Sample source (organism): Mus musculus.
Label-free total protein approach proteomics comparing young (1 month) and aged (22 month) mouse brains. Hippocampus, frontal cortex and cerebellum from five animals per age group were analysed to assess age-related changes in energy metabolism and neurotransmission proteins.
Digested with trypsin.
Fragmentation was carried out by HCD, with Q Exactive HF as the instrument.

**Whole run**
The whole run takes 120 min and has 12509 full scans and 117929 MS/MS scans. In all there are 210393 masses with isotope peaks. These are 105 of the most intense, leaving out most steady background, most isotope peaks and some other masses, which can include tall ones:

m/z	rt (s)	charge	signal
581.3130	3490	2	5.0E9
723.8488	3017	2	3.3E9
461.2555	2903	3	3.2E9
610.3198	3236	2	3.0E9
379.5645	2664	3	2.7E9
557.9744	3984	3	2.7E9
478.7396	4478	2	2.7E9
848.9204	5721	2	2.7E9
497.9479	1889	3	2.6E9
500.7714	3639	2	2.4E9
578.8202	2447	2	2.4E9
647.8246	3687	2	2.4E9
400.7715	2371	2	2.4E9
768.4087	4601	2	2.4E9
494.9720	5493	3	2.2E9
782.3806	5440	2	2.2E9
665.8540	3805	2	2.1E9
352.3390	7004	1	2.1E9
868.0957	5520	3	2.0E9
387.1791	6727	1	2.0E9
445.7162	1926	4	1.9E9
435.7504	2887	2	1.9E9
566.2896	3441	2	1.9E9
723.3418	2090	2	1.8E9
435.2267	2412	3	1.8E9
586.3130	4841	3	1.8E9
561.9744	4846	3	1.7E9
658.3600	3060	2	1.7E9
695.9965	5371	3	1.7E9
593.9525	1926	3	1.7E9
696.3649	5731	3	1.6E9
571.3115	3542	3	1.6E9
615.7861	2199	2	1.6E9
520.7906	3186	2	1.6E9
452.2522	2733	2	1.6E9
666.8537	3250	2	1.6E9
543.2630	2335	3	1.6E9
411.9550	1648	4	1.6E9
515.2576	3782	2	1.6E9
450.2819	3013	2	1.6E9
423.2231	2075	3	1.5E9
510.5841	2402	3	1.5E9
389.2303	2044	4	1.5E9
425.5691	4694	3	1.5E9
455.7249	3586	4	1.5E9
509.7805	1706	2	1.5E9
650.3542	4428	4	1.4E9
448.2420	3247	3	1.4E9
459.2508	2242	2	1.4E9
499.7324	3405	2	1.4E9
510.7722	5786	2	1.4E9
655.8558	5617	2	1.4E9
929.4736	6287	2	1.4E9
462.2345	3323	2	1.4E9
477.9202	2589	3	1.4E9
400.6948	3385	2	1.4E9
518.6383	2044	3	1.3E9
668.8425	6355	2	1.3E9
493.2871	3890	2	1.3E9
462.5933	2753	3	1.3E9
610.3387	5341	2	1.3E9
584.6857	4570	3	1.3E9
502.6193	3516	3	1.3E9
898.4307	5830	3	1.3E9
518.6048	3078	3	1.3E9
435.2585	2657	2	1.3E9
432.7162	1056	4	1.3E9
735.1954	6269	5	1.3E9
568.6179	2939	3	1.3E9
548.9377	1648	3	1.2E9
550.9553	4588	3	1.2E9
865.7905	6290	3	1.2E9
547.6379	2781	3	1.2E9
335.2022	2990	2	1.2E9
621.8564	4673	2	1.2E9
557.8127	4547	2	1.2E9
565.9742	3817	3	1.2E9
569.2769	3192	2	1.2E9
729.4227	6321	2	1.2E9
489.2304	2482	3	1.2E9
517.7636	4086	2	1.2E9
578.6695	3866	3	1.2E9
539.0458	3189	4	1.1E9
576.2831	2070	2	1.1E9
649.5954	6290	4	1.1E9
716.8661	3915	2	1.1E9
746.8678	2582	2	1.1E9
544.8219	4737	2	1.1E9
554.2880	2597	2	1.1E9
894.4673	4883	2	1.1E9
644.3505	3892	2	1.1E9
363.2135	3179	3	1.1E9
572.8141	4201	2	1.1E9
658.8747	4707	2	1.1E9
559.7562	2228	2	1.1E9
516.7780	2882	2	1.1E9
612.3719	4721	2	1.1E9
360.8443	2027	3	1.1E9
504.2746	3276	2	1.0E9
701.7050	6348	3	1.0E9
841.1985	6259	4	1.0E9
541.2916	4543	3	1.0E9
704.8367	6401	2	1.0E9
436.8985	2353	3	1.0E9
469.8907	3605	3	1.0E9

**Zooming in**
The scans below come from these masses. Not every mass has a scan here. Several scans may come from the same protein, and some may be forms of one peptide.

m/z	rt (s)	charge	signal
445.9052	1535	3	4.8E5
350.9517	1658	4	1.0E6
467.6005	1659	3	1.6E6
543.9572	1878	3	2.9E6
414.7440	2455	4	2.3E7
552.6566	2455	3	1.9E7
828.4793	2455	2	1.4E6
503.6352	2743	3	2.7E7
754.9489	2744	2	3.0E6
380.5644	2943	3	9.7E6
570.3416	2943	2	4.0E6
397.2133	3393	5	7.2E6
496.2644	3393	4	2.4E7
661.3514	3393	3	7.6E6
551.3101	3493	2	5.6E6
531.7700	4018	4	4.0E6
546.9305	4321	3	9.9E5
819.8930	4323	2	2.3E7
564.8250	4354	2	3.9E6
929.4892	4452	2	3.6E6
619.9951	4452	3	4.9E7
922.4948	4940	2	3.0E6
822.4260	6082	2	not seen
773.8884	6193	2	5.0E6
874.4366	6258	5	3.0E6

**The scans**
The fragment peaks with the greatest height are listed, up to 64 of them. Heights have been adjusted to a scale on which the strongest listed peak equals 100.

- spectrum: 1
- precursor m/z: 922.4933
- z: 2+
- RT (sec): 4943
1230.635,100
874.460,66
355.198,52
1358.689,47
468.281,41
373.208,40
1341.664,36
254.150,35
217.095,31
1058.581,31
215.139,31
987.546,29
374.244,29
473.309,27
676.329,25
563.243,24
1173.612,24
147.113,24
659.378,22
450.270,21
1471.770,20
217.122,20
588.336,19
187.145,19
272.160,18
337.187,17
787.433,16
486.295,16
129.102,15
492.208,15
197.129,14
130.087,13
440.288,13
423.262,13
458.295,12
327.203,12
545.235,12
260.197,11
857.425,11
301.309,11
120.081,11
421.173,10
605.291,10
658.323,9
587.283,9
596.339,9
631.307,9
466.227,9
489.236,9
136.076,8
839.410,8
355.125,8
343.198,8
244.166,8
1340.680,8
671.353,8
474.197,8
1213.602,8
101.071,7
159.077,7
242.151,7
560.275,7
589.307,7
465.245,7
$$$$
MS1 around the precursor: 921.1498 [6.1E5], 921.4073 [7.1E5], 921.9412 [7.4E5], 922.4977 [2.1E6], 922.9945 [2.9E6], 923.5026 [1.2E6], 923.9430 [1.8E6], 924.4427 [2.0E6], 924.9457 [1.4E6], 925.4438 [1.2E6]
Likeliest peptide: GTLTLQGDALSQADVNLK
Confidence: very high
Lower-ranked matches: n/a
Labelled peaks: y1 at 147.11, y2 at 260.20, y3 at 374.24, y4 at 473.31, y5 at 588.34, y6 at 659.38, y7 at 787.43, y8 at 874.46, y9 at 987.55, y10 at 1058.58, y11 at 1173.61, y12 at 1230.64, y13 at 1358.69, y14 at 1471.77, b2 at 159.08, b3 at 272.16, b4 at 373.21, b5 at 486.30, b9 at 857.43, y1-H2O at 129.10, y1-NH3 at 130.09, y12-NH3 at 1213.60, y13-H2O at 1340.68, y13-NH3 at 1341.66, b3-H2O at 254.15, b4-H2O at 355.20, b5-H2O at 468.28, b6-H2O at 596.34, a3 at 244.17, a5 at 458.30, int. TL-CO at 187.15, int. TL-H2O at 197.13, int. TL at 215.14, int. LQ at 242.15, int. VNL at 327.20, int. TLQ at 343.20, Q immonium at 101.07

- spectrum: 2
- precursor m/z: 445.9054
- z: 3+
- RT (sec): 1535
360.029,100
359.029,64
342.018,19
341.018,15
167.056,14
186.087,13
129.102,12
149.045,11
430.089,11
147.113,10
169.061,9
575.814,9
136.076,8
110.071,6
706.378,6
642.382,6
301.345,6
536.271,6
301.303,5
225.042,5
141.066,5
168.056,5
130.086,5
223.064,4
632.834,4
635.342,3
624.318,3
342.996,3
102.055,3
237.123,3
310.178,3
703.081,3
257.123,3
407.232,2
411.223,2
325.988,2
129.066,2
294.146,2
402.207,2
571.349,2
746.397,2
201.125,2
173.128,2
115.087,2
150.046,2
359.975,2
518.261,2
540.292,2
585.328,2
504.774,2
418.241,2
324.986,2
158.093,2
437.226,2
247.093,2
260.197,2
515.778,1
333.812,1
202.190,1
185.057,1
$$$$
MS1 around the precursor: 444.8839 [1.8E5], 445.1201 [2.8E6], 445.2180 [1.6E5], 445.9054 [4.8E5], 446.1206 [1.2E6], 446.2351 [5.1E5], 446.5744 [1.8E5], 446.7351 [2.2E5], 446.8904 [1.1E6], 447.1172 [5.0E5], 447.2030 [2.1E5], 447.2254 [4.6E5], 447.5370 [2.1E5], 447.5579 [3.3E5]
Likeliest peptide: ANAARAQLETYK
Confidence: very high
Lower-ranked matches: n/a
Labelled peaks: y1 at 147.11, y2 at 310.18, y3 at 411.22, y8^2 at 504.77, y9^2 at 540.29, y10^2 at 575.81, y11^2 at 632.83, b2 at 186.09, b3 at 257.12, y1-H2O at 129.10, y1-NH3 at 130.09, y5-H2O at 635.34, y11-NH3^2 at 624.32, b2-NH3 at 169.06, a2 at 158.09, E immonium at 102.06, Y immonium at 136.08

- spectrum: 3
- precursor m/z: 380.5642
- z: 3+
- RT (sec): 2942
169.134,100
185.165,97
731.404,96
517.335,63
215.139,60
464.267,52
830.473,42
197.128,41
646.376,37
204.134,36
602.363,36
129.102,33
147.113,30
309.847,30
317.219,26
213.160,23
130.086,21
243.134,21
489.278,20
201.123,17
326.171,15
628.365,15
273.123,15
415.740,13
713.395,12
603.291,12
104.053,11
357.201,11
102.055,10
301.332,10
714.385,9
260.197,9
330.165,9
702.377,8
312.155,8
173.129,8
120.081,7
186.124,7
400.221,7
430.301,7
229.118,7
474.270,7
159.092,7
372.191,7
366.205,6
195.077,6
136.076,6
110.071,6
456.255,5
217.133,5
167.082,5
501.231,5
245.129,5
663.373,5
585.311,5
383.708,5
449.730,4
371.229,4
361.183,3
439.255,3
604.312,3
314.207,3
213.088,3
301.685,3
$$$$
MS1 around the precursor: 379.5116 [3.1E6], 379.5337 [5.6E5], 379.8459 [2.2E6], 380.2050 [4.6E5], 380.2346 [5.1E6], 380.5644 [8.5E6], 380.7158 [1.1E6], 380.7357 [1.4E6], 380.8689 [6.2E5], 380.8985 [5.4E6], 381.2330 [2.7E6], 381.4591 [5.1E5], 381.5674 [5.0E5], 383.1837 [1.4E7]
Likeliest peptide: VLPVELGREK
Confidence: very high
Lower-ranked matches: n/a
Labelled peaks: y1 at 147.11, y4 at 489.28, y5 at 602.36, y5^2 at 301.69, y6 at 731.40, y6^2 at 366.21, y7 at 830.47, y7^2 at 415.74, y8^2 at 464.27, y8^3 at 309.85, b2 at 213.16, y1-H2O at 129.10, y1-NH3 at 130.09, y6-H2O at 713.40, y6-NH3 at 714.39, y6-H2O^2 at 357.20, a2 at 185.17, int. PVE at 326.17, int. LPVE at 439.26, int. ELGR at 456.26, E immonium at 102.06

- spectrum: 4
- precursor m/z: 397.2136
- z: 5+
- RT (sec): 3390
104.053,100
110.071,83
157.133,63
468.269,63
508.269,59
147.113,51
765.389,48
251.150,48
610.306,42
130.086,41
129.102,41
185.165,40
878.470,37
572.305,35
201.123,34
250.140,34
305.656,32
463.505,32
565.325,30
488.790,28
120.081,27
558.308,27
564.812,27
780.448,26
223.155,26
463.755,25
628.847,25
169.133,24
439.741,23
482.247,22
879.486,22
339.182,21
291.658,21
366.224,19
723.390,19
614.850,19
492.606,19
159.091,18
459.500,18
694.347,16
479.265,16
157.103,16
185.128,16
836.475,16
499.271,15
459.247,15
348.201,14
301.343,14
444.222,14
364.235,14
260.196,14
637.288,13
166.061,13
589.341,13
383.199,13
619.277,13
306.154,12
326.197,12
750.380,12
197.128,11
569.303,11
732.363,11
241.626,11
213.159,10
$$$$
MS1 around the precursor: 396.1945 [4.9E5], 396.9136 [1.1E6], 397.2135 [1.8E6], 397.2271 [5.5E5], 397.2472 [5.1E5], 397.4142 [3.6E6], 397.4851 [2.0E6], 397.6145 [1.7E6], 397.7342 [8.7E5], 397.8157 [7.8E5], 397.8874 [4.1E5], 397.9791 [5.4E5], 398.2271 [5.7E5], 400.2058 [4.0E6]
Likeliest peptide: MPRNNQLLHLAFREDK
Confidence: high
Lower-ranked matches: n/a
Labelled peaks: y1 at 147.11, y5 at 694.35, y6 at 765.39, y6^2 at 383.20, y7 at 878.47, y7^2 at 439.74, y8^2 at 508.27, y8^3 at 339.18, y9^2 at 564.81, b12^3 at 479.27, y1-H2O at 129.10, y1-NH3 at 130.09, int. LLH at 364.24, int. PRNN at 482.25, int. PRNNQ at 610.31, int. PRNNQL at 723.39, M immonium at 104.05, H immonium at 110.07, F immonium at 120.08

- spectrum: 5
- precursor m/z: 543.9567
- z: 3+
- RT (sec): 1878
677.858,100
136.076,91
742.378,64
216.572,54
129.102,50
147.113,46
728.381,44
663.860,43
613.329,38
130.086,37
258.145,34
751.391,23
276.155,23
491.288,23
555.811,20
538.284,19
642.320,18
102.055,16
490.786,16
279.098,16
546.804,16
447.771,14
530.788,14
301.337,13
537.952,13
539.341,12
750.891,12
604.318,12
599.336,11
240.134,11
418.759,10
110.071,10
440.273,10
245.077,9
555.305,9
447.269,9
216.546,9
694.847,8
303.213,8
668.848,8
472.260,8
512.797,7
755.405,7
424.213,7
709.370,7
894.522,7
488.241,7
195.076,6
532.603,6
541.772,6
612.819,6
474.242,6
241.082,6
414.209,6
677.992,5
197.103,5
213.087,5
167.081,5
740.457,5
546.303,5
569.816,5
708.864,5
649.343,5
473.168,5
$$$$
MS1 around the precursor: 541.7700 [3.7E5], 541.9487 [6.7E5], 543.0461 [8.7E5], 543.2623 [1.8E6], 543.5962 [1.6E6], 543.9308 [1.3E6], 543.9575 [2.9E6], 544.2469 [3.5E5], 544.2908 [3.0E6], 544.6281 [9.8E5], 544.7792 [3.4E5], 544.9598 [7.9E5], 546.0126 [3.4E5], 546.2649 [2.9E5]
Likeliest peptide: GRAEEVLLRNSEEK
Confidence: very high
Lower-ranked matches: n/a
Labelled peaks: y1 at 147.11, y2 at 276.16, y12^2 at 708.86, b4 at 414.21, b6 at 642.32, b7 at 755.41, b9^2 at 512.80, b10^2 at 569.82, b11^2 at 613.33, b12^2 at 677.86, b13^2 at 742.38, y1-H2O at 129.10, y1-NH3 at 130.09, y2-H2O at 258.15, b2-NH3 at 197.10, b12-H2O^2 at 668.85, parent-H2O^3 at 537.95, parent-NH3^3 at 538.28, E immonium at 102.06, y12^2 M+1 at 709.37

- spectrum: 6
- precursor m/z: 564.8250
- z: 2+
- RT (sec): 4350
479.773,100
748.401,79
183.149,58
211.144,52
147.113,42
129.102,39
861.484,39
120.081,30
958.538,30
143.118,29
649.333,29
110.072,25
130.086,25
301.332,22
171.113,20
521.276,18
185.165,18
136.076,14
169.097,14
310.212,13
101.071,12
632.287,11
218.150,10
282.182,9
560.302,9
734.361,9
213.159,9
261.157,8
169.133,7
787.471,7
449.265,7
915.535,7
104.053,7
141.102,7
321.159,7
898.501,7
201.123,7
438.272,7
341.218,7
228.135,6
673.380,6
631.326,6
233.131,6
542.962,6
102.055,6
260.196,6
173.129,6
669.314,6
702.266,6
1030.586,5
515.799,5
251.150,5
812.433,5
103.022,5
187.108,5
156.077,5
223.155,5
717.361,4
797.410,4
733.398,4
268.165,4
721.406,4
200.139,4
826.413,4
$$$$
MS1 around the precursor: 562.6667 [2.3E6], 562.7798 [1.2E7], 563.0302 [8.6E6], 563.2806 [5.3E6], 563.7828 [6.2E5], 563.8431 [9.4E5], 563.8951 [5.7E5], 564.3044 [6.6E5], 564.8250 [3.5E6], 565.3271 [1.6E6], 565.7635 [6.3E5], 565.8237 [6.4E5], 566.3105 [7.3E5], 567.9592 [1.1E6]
Likeliest peptide: VAPLVQSLCAK
Confidence: very high
Lower-ranked matches: n/a
Labelled peaks: y1 at 147.11, y2 at 218.15, y3 at 321.16, y5 at 521.28, y6 at 649.33, y7 at 748.40, y8 at 861.48, y9 at 958.54, y9^2 at 479.77, b2 at 171.11, b3 at 268.17, y1-H2O at 129.10, y1-NH3 at 130.09, y2-H2O at 200.14, y2-NH3 at 201.12, y6-H2O at 631.33, a2 at 143.12, int. AP-CO at 141.10, int. AP at 169.10, int. PL-CO at 183.15, int. LV-CO at 185.17, int. PL at 211.14, int. LV at 213.16, int. VQ at 228.14, int. APL at 282.18, int. PLV at 310.21, int. LVQ at 341.22, int. PLVQ at 438.27, Q immonium at 101.07

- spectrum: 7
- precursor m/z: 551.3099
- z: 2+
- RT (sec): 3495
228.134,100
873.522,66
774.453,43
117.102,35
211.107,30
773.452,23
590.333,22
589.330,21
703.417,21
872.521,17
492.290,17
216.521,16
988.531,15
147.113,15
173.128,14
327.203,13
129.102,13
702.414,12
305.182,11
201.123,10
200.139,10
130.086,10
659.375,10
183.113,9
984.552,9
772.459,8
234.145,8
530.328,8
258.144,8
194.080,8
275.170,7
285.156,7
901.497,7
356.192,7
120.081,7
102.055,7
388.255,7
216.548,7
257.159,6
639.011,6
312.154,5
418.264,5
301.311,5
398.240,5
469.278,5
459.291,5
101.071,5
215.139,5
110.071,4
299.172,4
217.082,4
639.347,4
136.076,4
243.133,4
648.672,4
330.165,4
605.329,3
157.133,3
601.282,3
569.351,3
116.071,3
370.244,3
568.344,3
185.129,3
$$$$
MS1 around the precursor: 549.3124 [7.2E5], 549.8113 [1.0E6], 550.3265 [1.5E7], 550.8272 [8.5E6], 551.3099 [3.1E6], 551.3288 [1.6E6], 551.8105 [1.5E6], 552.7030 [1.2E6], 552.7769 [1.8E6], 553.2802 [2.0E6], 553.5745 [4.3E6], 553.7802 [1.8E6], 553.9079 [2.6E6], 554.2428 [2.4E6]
Likeliest peptide: ISELEAALQK
Confidence: very high
Lower-ranked matches: n/a
Labelled peaks: y1 at 147.11, y2 at 275.17, y3 at 388.26, y4 at 459.29, y5 at 530.33, y6 at 659.38, y7 at 772.46, y8 at 901.50, y9 at 988.53, b2 at 201.12, b3 at 330.17, y1-H2O at 129.10, y1-NH3 at 130.09, y2-NH3 at 258.14, y3-H2O at 370.24, y5-NH3^2 at 257.16, b2-H2O at 183.11, b3-H2O at 312.15, a2 at 173.13, Q immonium at 101.07, E immonium at 102.06
Probable co-eluting peptide: VQVALGNIASK [z=2] - b2 at 228.13, y2 at 234.15, y3 at 305.18, b3 at 327.20, b4 at 398.24, y4 at 418.26, b6 at 568.34, y6 at 589.33, y7 at 702.41, y8 at 773.45, y9 at 872.52

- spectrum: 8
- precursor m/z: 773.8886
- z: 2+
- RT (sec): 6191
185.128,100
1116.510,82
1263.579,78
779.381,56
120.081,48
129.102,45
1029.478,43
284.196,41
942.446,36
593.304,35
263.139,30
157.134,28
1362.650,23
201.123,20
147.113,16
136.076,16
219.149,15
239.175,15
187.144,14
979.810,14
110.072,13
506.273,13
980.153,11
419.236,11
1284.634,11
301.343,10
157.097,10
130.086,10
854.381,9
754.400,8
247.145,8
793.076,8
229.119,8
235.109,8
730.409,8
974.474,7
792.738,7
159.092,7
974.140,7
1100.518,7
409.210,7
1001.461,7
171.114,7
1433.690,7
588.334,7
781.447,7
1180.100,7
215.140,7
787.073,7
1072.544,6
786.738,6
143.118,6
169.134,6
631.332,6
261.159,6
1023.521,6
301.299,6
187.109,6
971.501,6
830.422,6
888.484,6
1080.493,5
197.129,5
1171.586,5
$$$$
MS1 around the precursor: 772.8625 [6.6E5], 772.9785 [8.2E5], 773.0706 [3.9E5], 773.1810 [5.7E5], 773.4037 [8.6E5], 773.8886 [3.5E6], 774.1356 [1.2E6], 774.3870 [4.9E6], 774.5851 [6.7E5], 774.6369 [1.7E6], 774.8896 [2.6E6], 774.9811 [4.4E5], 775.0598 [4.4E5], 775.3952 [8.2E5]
Likeliest peptide: IAVFSSYWSSRPF
Confidence: very high
Lower-ranked matches: n/a
Labelled peaks: y2 at 263.14, y3 at 419.24, y4 at 506.27, y5 at 593.30, y6 at 779.38, y7 at 942.45, y8 at 1029.48, y9 at 1116.51, y10 at 1263.58, y11 at 1362.65, y12 at 1433.69, b2 at 185.13, b3 at 284.20, b11 at 1284.63, a2 at 157.13, int. AV-CO at 143.12, int. AV at 171.11, int. VF-CO at 219.15, int. FS at 235.11, int. VF at 247.15, F immonium at 120.08, Y immonium at 136.08, W immonium at 159.09

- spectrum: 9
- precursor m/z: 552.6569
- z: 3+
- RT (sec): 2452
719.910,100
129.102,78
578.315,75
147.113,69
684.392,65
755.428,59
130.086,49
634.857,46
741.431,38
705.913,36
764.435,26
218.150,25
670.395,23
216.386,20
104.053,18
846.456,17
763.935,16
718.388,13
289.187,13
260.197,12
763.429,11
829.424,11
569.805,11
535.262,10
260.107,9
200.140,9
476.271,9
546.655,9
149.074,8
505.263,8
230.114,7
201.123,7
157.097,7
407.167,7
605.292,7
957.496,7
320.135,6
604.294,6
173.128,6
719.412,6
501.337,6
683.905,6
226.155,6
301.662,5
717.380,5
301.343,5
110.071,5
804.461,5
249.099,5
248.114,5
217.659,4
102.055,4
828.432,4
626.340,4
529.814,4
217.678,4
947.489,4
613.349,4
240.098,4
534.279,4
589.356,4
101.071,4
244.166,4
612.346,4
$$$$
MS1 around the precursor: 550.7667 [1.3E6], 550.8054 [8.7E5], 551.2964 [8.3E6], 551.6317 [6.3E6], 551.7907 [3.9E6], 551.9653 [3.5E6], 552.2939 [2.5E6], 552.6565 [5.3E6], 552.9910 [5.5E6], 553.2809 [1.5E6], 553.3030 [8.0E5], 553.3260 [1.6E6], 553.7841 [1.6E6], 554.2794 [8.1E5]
Likeliest peptide: ISTQNRRALDLVAAK
Confidence: high
Lower-ranked matches: n/a
Labelled peaks: y1 at 147.11, y2 at 218.15, y3 at 289.19, y5 at 501.34, b2 at 201.12, b10^2 at 578.32, b11^2 at 634.86, b12^2 at 684.39, b13^2 at 719.91, b14^2 at 755.43, y1-H2O at 129.10, y1-NH3 at 130.09, y2-H2O at 200.14, y13-H2O^2 at 719.41, y14-NH3^2 at 763.43, b10-NH3^2 at 569.81, b11-NH3^2 at 626.34, a2 at 173.13, parent-H2O^3 at 546.66, int. TQ at 230.11, Q immonium at 101.07, y14-NH3^2 M+1 at 763.94, y14-NH3^2 M+2 at 764.44

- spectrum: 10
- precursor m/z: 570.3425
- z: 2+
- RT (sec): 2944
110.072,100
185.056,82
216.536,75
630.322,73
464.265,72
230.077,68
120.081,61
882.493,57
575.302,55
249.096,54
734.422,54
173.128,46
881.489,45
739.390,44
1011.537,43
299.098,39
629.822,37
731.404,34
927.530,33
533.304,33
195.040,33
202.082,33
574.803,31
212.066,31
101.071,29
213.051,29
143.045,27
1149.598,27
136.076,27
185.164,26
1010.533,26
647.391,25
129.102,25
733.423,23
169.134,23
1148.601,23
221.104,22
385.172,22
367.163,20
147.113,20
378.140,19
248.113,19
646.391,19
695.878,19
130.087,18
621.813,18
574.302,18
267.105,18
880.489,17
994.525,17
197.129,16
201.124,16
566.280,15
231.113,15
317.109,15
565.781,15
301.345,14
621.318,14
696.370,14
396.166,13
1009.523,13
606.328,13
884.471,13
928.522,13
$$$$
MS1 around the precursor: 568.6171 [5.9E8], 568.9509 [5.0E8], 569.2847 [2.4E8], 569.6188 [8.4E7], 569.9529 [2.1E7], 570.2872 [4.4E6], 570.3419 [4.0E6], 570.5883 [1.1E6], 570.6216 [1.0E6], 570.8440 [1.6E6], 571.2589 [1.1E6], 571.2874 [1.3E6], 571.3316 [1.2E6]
Same neutral mass as scan 3, at another charge and at about the same time. Shared peaks include that scan's y1, y6 and y8^2.
Likeliest peptide: VLPVELGREK
Confidence: high
Lower-ranked matches: n/a
Labelled peaks: y1 at 147.11, y6 at 731.40, y8 at 927.53, y8^2 at 464.27, y1-H2O at 129.10, y1-NH3 at 130.09, a2 at 185.16

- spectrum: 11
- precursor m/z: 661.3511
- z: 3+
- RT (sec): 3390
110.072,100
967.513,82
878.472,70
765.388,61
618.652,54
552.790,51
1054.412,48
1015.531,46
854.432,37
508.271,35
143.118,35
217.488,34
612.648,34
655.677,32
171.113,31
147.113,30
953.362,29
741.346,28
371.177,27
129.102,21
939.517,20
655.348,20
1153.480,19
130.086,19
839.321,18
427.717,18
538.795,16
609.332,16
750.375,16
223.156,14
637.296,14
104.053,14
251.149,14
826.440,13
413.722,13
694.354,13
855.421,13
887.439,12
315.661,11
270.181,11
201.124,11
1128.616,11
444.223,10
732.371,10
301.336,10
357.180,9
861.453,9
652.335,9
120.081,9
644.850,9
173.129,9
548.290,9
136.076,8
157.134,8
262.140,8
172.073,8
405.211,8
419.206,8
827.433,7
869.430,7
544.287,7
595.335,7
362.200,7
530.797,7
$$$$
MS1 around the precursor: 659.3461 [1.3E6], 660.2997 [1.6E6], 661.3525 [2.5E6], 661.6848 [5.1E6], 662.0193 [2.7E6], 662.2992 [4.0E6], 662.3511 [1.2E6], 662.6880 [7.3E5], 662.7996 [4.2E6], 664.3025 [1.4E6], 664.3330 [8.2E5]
The same neutral mass as scan 4, in a different charge state and at about the same time. Shared peaks include that scan's y1, y5, y6, y7 and y8^2.
Likeliest peptide: MPRNNQLLHLAFREDK
Confidence: very high
Lower-ranked matches: n/a
Labelled peaks: y1 at 147.11, y2 at 262.14, y5 at 694.35, y6 at 765.39, y7 at 878.47, y8 at 1015.53, y8^2 at 508.27, y9 at 1128.62, b6 at 741.35, b6^2 at 371.18, b7 at 854.43, b7^2 at 427.72, b8 at 967.51, b9^2 at 552.79, b10^2 at 609.33, b11^2 at 644.85, y1-H2O at 129.10, y1-NH3 at 130.09, y7-NH3 at 861.45, b7-NH3^2 at 419.21, a7 at 826.44, a8 at 939.52, parent-H2O^3 at 655.35, parent-NH3^3 at 655.68, int. LH-CO at 223.16, int. LH at 251.15, M immonium at 104.05, H immonium at 110.07, F immonium at 120.08

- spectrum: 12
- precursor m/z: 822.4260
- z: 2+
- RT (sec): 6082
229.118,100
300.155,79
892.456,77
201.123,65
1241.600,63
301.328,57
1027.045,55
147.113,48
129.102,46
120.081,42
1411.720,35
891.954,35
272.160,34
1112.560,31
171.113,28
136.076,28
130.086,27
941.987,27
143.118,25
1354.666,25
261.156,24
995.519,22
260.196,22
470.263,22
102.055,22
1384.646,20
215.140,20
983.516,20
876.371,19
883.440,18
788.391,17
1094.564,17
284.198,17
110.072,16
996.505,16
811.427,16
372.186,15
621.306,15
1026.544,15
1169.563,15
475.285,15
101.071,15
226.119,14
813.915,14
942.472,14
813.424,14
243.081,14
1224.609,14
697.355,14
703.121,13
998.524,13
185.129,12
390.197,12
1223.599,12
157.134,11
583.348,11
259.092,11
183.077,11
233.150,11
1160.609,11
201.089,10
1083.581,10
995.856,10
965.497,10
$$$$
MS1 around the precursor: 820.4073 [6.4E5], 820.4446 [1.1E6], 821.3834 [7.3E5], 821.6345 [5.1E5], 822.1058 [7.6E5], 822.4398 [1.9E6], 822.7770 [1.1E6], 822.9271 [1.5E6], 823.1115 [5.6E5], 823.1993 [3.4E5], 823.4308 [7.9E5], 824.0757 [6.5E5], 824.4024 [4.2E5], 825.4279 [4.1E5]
Likeliest peptide: EAETPRSVLEEIGLT
Confidence: high
Lower-ranked matches: n/a
Labelled peaks: y2 at 233.15, b2 at 201.09, b9 at 983.52, b10 at 1112.56, b11 at 1241.60, b11^2 at 621.31, b13 at 1411.72, y2-H2O at 215.14, y3-H2O at 272.16, b2-H2O at 183.08, b9-H2O at 965.50, b11-H2O at 1223.60, b13-H2O^2 at 697.36, a1 at 102.06, parent-H2O^2 at 813.42, parent-NH3^2 at 813.92, int. IGL at 284.20, int. EIG at 300.16, b11-H2O M+1 at 1224.61

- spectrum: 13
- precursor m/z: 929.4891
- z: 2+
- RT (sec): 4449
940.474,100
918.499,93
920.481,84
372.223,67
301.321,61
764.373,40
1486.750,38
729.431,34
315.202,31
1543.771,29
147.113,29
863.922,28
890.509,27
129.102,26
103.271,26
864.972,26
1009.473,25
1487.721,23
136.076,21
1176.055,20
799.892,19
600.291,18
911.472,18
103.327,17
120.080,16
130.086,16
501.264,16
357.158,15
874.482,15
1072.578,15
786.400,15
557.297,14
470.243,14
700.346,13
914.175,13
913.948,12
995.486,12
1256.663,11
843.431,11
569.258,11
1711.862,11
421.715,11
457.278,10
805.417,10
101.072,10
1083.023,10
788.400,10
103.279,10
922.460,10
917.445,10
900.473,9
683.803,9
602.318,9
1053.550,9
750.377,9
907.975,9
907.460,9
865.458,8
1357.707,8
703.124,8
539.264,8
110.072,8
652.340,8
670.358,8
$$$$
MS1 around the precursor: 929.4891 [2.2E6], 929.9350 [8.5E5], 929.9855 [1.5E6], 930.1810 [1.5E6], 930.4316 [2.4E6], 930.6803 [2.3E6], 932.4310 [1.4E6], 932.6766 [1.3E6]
Likeliest peptide: EASLRFTLPGPSTEGPAK
Confidence: very high
Lower-ranked matches: n/a
Labelled peaks: y1 at 147.11, y3 at 315.20, y4 at 372.22, y5 at 501.26, y6 at 602.32, y8 at 786.40, y9 at 843.43, y10 at 940.47, y11 at 1053.55, y17^2 at 864.97, b5 at 557.30, b7 at 805.42, b8 at 918.50, b10 at 1072.58, b12 at 1256.66, b13 at 1357.71, b14 at 1486.75, b15 at 1543.77, b17 at 1711.86, y1-H2O at 129.10, y1-NH3 at 130.09, y10-H2O at 922.46, b7-NH3 at 788.40, b13-H2O^2 at 670.36, a8 at 890.51, parent-H2O^2 at 920.48, int. PGPSTE at 569.26, F immonium at 120.08

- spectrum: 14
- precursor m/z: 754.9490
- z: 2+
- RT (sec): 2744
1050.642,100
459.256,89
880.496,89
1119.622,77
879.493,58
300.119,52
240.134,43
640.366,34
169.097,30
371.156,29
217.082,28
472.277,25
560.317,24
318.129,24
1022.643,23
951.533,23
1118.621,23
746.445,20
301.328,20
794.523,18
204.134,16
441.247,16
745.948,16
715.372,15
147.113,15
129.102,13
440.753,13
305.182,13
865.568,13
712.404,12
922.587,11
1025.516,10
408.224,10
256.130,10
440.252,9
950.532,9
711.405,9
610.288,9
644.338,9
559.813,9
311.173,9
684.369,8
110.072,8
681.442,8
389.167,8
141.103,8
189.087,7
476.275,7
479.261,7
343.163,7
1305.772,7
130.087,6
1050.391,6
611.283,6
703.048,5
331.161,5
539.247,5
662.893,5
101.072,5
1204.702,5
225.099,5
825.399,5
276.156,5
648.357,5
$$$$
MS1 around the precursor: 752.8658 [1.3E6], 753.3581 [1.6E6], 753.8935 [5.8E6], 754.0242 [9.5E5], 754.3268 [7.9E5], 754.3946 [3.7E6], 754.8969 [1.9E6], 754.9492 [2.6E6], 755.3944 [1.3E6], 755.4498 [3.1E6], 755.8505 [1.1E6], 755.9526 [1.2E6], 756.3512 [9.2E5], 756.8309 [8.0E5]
Likeliest peptide: IAGRAVLIAGQPGTGK
Confidence: very high
Lower-ranked matches: n/a
Labelled peaks: y1 at 147.11, y2 at 204.13, y3 at 305.18, y5 at 459.26, y7 at 644.34, y8 at 715.37, y14^2 at 662.89, b7 at 681.44, b8 at 794.52, b9 at 865.57, b10 at 922.59, b11 at 1050.64, b13 at 1204.70, b14 at 1305.77, y1-H2O at 129.10, y1-NH3 at 130.09, y5-H2O at 441.25, a11 at 1022.64, parent-H2O^2 at 745.95, parent-NH3^2 at 746.45, int. PGT at 256.13, Q immonium at 101.07
Probable co-eluting peptide: SETAPAAPAAPAPVEK [z=2] - b2 at 217.08, y2 at 276.16, b3 at 318.13, b4 at 389.17, y4 at 472.28, y6 at 640.37, y7 at 711.41, y9 at 879.49, y10 at 950.53, y12 at 1118.62

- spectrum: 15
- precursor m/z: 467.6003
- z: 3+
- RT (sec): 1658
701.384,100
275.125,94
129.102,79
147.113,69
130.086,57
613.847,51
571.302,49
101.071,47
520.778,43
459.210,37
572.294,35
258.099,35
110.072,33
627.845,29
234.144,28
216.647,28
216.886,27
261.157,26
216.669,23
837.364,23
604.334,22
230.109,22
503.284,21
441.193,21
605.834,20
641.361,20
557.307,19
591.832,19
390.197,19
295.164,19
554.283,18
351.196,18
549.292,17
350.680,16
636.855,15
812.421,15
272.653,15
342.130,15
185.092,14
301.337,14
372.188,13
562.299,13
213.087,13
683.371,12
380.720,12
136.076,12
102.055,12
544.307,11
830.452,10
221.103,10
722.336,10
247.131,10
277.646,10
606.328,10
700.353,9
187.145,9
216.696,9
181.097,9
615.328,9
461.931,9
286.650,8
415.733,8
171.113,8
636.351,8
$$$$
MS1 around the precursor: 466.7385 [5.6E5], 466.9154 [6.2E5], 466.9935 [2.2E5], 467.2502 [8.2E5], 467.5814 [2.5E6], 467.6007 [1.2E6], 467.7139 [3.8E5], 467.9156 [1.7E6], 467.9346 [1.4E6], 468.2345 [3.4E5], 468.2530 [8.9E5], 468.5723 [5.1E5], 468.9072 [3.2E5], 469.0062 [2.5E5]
Likeliest peptide: ERLIEQRDTLK
Confidence: high
Lower-ranked matches: n/a
Labelled peaks: y1 at 147.11, y6^2 at 380.72, b5 at 641.36, b8^2 at 520.78, b9^2 at 571.30, b10^2 at 627.85, y1-H2O at 129.10, y1-NH3 at 130.09, b9-H2O^2 at 562.30, a1 at 102.06, Q immonium at 101.07
Probable co-eluting peptide: HHPSIQPTLEGGK [z=3] - y3 at 261.16, b2 at 275.13, y4 at 390.20, b4 at 459.21, y5 at 503.28, b5 at 572.29, y6 at 604.33, b6 at 700.35, y7 at 701.38

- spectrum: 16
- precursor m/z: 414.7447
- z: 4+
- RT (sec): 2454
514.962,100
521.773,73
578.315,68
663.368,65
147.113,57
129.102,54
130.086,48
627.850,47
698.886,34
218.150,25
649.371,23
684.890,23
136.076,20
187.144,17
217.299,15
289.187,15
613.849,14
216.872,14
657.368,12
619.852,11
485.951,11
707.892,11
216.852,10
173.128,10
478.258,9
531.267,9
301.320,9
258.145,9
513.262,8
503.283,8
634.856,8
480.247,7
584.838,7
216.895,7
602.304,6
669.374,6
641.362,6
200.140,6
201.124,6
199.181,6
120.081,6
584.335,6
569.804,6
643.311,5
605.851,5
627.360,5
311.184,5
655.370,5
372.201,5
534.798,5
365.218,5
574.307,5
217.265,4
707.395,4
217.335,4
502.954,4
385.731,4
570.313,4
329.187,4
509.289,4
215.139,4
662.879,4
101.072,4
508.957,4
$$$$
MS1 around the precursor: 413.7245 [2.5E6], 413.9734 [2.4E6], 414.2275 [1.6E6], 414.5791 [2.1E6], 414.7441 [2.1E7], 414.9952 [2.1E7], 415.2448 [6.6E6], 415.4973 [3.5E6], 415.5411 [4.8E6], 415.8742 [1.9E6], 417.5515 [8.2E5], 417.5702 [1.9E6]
Same neutral mass as scan 9, in a different charge state and at about the same time. Shared peaks include scan 9's b2, b10^2, b11^2, y1, y2 and y3.
Likeliest peptide: ISTQNRRALDLVAAK
Confidence: very high
Lower-ranked matches: n/a
Labelled peaks: y1 at 147.11, y2 at 218.15, y3 at 289.19, y13^3 at 485.95, y14^3 at 514.96, b2 at 201.12, b10^2 at 578.32, b11^2 at 634.86, y1-H2O at 129.10, y1-NH3 at 130.09, y2-H2O at 200.14, b10-NH3^2 at 569.80, a2 at 173.13, Q immonium at 101.07
Probable co-eluting peptide: RPGYGAYDAFK [z=3] - b3 at 311.18, y3 at 365.22, y4 at 480.25, b5 at 531.27, b6 at 602.30, y5 at 643.31

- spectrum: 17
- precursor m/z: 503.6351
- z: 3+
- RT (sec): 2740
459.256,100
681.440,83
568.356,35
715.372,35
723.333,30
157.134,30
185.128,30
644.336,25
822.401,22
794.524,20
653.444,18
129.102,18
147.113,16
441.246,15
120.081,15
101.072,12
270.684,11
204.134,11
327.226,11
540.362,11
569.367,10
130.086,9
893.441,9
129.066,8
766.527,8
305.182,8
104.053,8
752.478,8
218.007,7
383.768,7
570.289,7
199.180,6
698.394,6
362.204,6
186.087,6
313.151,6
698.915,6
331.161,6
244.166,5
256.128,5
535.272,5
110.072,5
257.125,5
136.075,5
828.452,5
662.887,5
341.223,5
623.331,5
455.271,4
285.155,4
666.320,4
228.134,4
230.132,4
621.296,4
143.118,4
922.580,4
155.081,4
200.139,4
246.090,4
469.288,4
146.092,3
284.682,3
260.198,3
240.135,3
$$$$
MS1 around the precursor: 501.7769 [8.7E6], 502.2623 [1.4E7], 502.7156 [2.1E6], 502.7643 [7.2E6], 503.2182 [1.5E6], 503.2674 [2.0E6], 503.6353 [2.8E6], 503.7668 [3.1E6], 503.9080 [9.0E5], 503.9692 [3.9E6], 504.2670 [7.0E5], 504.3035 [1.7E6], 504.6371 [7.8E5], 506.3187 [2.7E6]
The same neutral mass as scan 14, in a different charge state and at about the same time. Recurring here: scan 14's b10, y1, y2, y3, y5, y7, y8 and y14^2.
Likeliest peptide: IAGRAVLIAGQPGTGK
Confidence: very high
Lower-ranked matches: n/a
Labelled peaks: y1 at 147.11, y2 at 204.13, y3 at 305.18, y4 at 362.20, y5 at 459.26, y5^2 at 230.13, y7 at 644.34, y8 at 715.37, y9 at 828.45, y14^2 at 662.89, b2 at 185.13, b5 at 469.29, b6 at 568.36, b6^2 at 284.68, b7 at 681.44, b7^2 at 341.22, b8 at 794.52, b10 at 922.58, y1-H2O at 129.10, y1-NH3 at 130.09, y5-H2O at 441.25, y6-NH3 at 570.29, y6-H2O^2 at 285.16, a2 at 157.13, a6 at 540.36, a7 at 653.44, a8 at 766.53, int. AG at 129.07, int. PG at 155.08, int. GQ at 186.09, int. PGT at 256.13, int. AGQ at 257.13, int. PGTG at 313.15, Q immonium at 101.07

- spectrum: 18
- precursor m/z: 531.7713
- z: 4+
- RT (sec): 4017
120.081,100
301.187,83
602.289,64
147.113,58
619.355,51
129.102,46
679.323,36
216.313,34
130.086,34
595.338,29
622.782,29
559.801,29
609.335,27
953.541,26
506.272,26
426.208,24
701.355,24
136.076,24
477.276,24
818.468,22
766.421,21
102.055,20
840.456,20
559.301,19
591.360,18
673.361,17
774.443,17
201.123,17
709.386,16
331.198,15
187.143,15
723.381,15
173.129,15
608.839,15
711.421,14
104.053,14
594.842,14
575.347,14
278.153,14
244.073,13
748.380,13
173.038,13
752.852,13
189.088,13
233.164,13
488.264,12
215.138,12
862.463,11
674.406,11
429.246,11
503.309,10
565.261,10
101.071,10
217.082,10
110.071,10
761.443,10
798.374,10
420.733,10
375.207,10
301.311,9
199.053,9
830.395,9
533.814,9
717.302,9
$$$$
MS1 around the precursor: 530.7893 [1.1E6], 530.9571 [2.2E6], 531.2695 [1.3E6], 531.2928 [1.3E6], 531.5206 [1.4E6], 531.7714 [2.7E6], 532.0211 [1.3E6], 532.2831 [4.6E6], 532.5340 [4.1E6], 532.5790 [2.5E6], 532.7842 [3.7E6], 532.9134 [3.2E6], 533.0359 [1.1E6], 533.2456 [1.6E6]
Likeliest peptide: RVYSLFLDESRSTQYMK with an M+1 precursor
Confidence: high
Lower-ranked matches: n/a
Labelled peaks: y1 at 147.11, y2 at 278.15, y9^2 at 565.26, y10^2 at 622.78, y11^2 at 679.32, y12^2 at 752.85, b4 at 506.27, b5 at 619.36, b6 at 766.42, y1-H2O at 129.10, y1-NH3 at 130.09, b2-NH3^2 at 120.08, b4-H2O at 488.26, a5 at 591.36, Q immonium at 101.07, E immonium at 102.06, M immonium at 104.05, Y immonium at 136.08

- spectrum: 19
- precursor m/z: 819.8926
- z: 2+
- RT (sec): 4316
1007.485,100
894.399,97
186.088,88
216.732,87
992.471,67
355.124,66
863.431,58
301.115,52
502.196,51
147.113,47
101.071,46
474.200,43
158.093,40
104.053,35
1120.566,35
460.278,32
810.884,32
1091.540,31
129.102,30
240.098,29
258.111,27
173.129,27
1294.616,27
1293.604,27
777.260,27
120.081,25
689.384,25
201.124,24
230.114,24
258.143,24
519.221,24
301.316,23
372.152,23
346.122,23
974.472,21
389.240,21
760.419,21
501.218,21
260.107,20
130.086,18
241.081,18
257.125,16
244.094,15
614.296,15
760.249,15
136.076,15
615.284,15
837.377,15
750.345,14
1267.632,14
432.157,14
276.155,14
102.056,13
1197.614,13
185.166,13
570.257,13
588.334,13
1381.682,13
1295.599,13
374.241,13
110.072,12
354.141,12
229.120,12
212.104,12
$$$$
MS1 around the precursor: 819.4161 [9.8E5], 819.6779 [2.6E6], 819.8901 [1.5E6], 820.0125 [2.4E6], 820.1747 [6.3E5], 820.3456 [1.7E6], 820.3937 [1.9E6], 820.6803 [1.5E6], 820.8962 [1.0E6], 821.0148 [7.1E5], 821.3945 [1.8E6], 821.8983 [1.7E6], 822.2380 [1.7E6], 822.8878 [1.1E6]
Likeliest peptide: QENFILGSCGTDQVK
Confidence: very high
Lower-ranked matches: n/a
Labelled peaks: y1 at 147.11, y3 at 374.24, y7 at 750.35, y8 at 837.38, y9 at 894.40, y10 at 1007.49, y11 at 1120.57, y12 at 1267.63, y13 at 1381.68, b2 at 258.11, b3 at 372.15, b4 at 519.22, y1-H2O at 129.10, y1-NH3 at 130.09, b2-H2O at 240.10, b2-NH3 at 241.08, b3-H2O at 354.14, b3-NH3 at 355.12, b4-NH3 at 502.20, b5-H2O at 614.30, a1 at 101.07, a2 at 230.11, parent-H2O^2 at 810.88, int. EN at 244.09, int. LGS at 258.14, E immonium at 102.06, F immonium at 120.08

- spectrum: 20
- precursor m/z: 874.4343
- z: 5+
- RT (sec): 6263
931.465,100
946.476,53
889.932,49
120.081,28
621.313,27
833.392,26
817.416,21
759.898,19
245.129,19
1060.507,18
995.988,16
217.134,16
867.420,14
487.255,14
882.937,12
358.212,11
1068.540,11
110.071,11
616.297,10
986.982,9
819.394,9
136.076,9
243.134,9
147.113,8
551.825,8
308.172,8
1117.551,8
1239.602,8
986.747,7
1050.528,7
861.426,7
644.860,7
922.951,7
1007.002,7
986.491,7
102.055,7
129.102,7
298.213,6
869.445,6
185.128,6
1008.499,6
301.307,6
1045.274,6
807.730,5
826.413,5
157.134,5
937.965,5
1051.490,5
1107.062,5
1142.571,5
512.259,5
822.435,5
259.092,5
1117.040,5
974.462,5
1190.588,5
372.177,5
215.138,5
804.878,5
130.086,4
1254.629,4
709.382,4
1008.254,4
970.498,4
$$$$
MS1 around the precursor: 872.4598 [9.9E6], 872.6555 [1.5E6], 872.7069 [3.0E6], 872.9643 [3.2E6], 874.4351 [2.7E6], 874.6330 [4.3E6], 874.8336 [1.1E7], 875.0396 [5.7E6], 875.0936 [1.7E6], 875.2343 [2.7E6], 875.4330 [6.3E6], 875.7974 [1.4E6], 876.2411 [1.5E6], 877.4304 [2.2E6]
Likeliest peptide: AVHGFFTSNNATRDFLLPFLEEPMDTEADLQFRPRTGK
Confidence: high
Lower-ranked matches: n/a
Labelled peaks: y1 at 147.11, y9^2 at 551.83, y11^2 at 644.86, y12^2 at 709.38, y13^2 at 759.90, y14^2 at 817.42, y15^2 at 882.94, y16^2 at 931.47, y16^3 at 621.31, y17^2 at 995.99, y18^2 at 1060.51, y19^2 at 1117.04, y20^2 at 1190.59, y21^3 at 826.41, b3 at 308.17, b5 at 512.26, b15^2 at 833.39, b16^2 at 889.93, b17^2 at 946.48, b19^2 at 1068.54, y1-H2O at 129.10, y1-NH3 at 130.09, y16-NH3^2 at 922.95, y17-H2O^2 at 986.98, y18-H2O^2 at 1051.49, b17-NH3^2 at 937.97, b18-NH3^2 at 986.49, int. LE-CO at 215.14, int. PF-CO at 217.13, int. LE at 243.13, int. PF at 245.13, int. EE at 259.09, int. LPF at 358.21, int. LEE at 372.18, int. PFLE at 487.26, int. PFLEE at 616.30, E immonium at 102.06, H immonium at 110.07, F immonium at 120.08, y19^2 M+1 at 1117.55

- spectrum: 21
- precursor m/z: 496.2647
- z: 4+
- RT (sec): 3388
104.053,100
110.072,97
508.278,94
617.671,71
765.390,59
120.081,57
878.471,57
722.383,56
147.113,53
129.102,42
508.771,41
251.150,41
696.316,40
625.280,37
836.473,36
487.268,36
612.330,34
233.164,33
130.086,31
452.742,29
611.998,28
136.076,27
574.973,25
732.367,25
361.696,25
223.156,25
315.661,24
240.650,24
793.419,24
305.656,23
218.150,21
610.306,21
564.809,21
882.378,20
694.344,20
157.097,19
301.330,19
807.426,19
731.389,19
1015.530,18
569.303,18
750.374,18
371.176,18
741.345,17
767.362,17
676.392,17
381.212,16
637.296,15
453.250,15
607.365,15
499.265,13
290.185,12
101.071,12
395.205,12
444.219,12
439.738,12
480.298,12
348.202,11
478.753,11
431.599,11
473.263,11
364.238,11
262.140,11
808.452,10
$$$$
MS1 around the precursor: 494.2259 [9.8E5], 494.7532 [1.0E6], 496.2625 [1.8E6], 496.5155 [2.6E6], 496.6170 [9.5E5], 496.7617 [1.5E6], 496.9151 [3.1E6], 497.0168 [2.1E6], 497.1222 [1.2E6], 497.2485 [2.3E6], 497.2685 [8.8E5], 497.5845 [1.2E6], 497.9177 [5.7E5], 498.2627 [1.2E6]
Same neutral mass as scan 11, at another charge and at about the same time. The peaks in common include scan 11's b6, b6^2, y1, y2, y6, y7 and y8.
Likeliest peptide: MPRNNQLLHLAFREDK
Confidence: very high
Lower-ranked matches: n/a
Labelled peaks: y1 at 147.11, y2 at 262.14, y6 at 765.39, y7 at 878.47, y7^2 at 439.74, y8 at 1015.53, y9^2 at 564.81, y15^3 at 617.67, b6 at 741.35, b6^2 at 371.18, y1-H2O at 129.10, y1-NH3 at 130.09, y8-H2O^2 at 499.27, int. LH-CO at 223.16, int. LH at 251.15, int. PRNNQ at 610.31, Q immonium at 101.07, M immonium at 104.05, H immonium at 110.07, F immonium at 120.08

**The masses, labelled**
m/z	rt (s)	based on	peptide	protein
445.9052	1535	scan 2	ANAARAQLETYK	Hook1
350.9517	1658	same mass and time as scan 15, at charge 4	ERLIEQRDTLK	Hook1
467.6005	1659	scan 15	ERLIEQRDTLK	Hook1
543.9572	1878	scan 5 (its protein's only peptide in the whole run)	GRAEEVLLRNSEEK	Peak1 (rests on one peptide)
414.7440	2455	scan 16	ISTQNRRALDLVAAK	Psmd3
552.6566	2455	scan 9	ISTQNRRALDLVAAK	Psmd3
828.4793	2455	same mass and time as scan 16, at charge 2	ISTQNRRALDLVAAK	Psmd3
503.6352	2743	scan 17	IAGRAVLIAGQPGTGK	Ruvbl2
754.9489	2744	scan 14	IAGRAVLIAGQPGTGK	Ruvbl2
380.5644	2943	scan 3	VLPVELGREK	Fads1
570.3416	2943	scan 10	VLPVELGREK	Fads1
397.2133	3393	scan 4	MPRNNQLLHLAFREDK	Rogdi
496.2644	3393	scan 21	MPRNNQLLHLAFREDK	Rogdi
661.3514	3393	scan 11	MPRNNQLLHLAFREDK	Rogdi
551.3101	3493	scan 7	ISELEAALQK	Hook1
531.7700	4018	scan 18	RVYSLFLDESRSTQYMK with an M+1 precursor	Ruvbl2
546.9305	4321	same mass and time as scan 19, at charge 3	QENFILGSCGTDQVK	Rogdi
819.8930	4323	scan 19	QENFILGSCGTDQVK	Rogdi
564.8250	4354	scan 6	VAPLVQSLCAK	Fads1
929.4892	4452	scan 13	EASLRFTLPGPSTEGPAK	Rogdi
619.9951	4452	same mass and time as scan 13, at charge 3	EASLRFTLPGPSTEGPAK	Rogdi
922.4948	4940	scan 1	GTLTLQGDALSQADVNLK	Rogdi
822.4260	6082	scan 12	EAETPRSVLEEIGLT	Ap1s2
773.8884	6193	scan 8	IAVFSSYWSSRPF	Rogdi
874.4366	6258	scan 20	AVHGFFTSNNATRDFLLPFLEEPMDTEADLQFRPRTGK	Psmd3

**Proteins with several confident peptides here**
- Scans 1, 4, 8, 11, 13, 19 and 21: 5 peptides of Protein rogdi homolog (Rogdi, Q3TDK6). These scans cover residues 40-106 and 275-287 of its 287 residues.
- Scans 2, 7 and 15: 3 peptides of Protein Hook homolog 1 (Hook1, Q8BIL5). These scans cover residues 364-375, 414-424 and 585-594 of its 728 residues.
- Scans 3, 6 and 10: 2 peptides of Acyl-CoA (8-3)-desaturase (Fads1, Q920L1). These scans cover residues 247-256 and 402-412 of its 447 residues.
- Scans 9, 16 and 20: 2 peptides of 26S proteasome non-ATPase regulatory subunit 3 (Psmd3, P14685). These scans cover residues 112-149 and 191-205 of its 530 residues.
- Scans 14, 17 and 18: 2 peptides of RuvB-like 2 (Ruvbl2, Q9WTM5). These scans cover residues 68-83 and 428-444 of its 463 residues.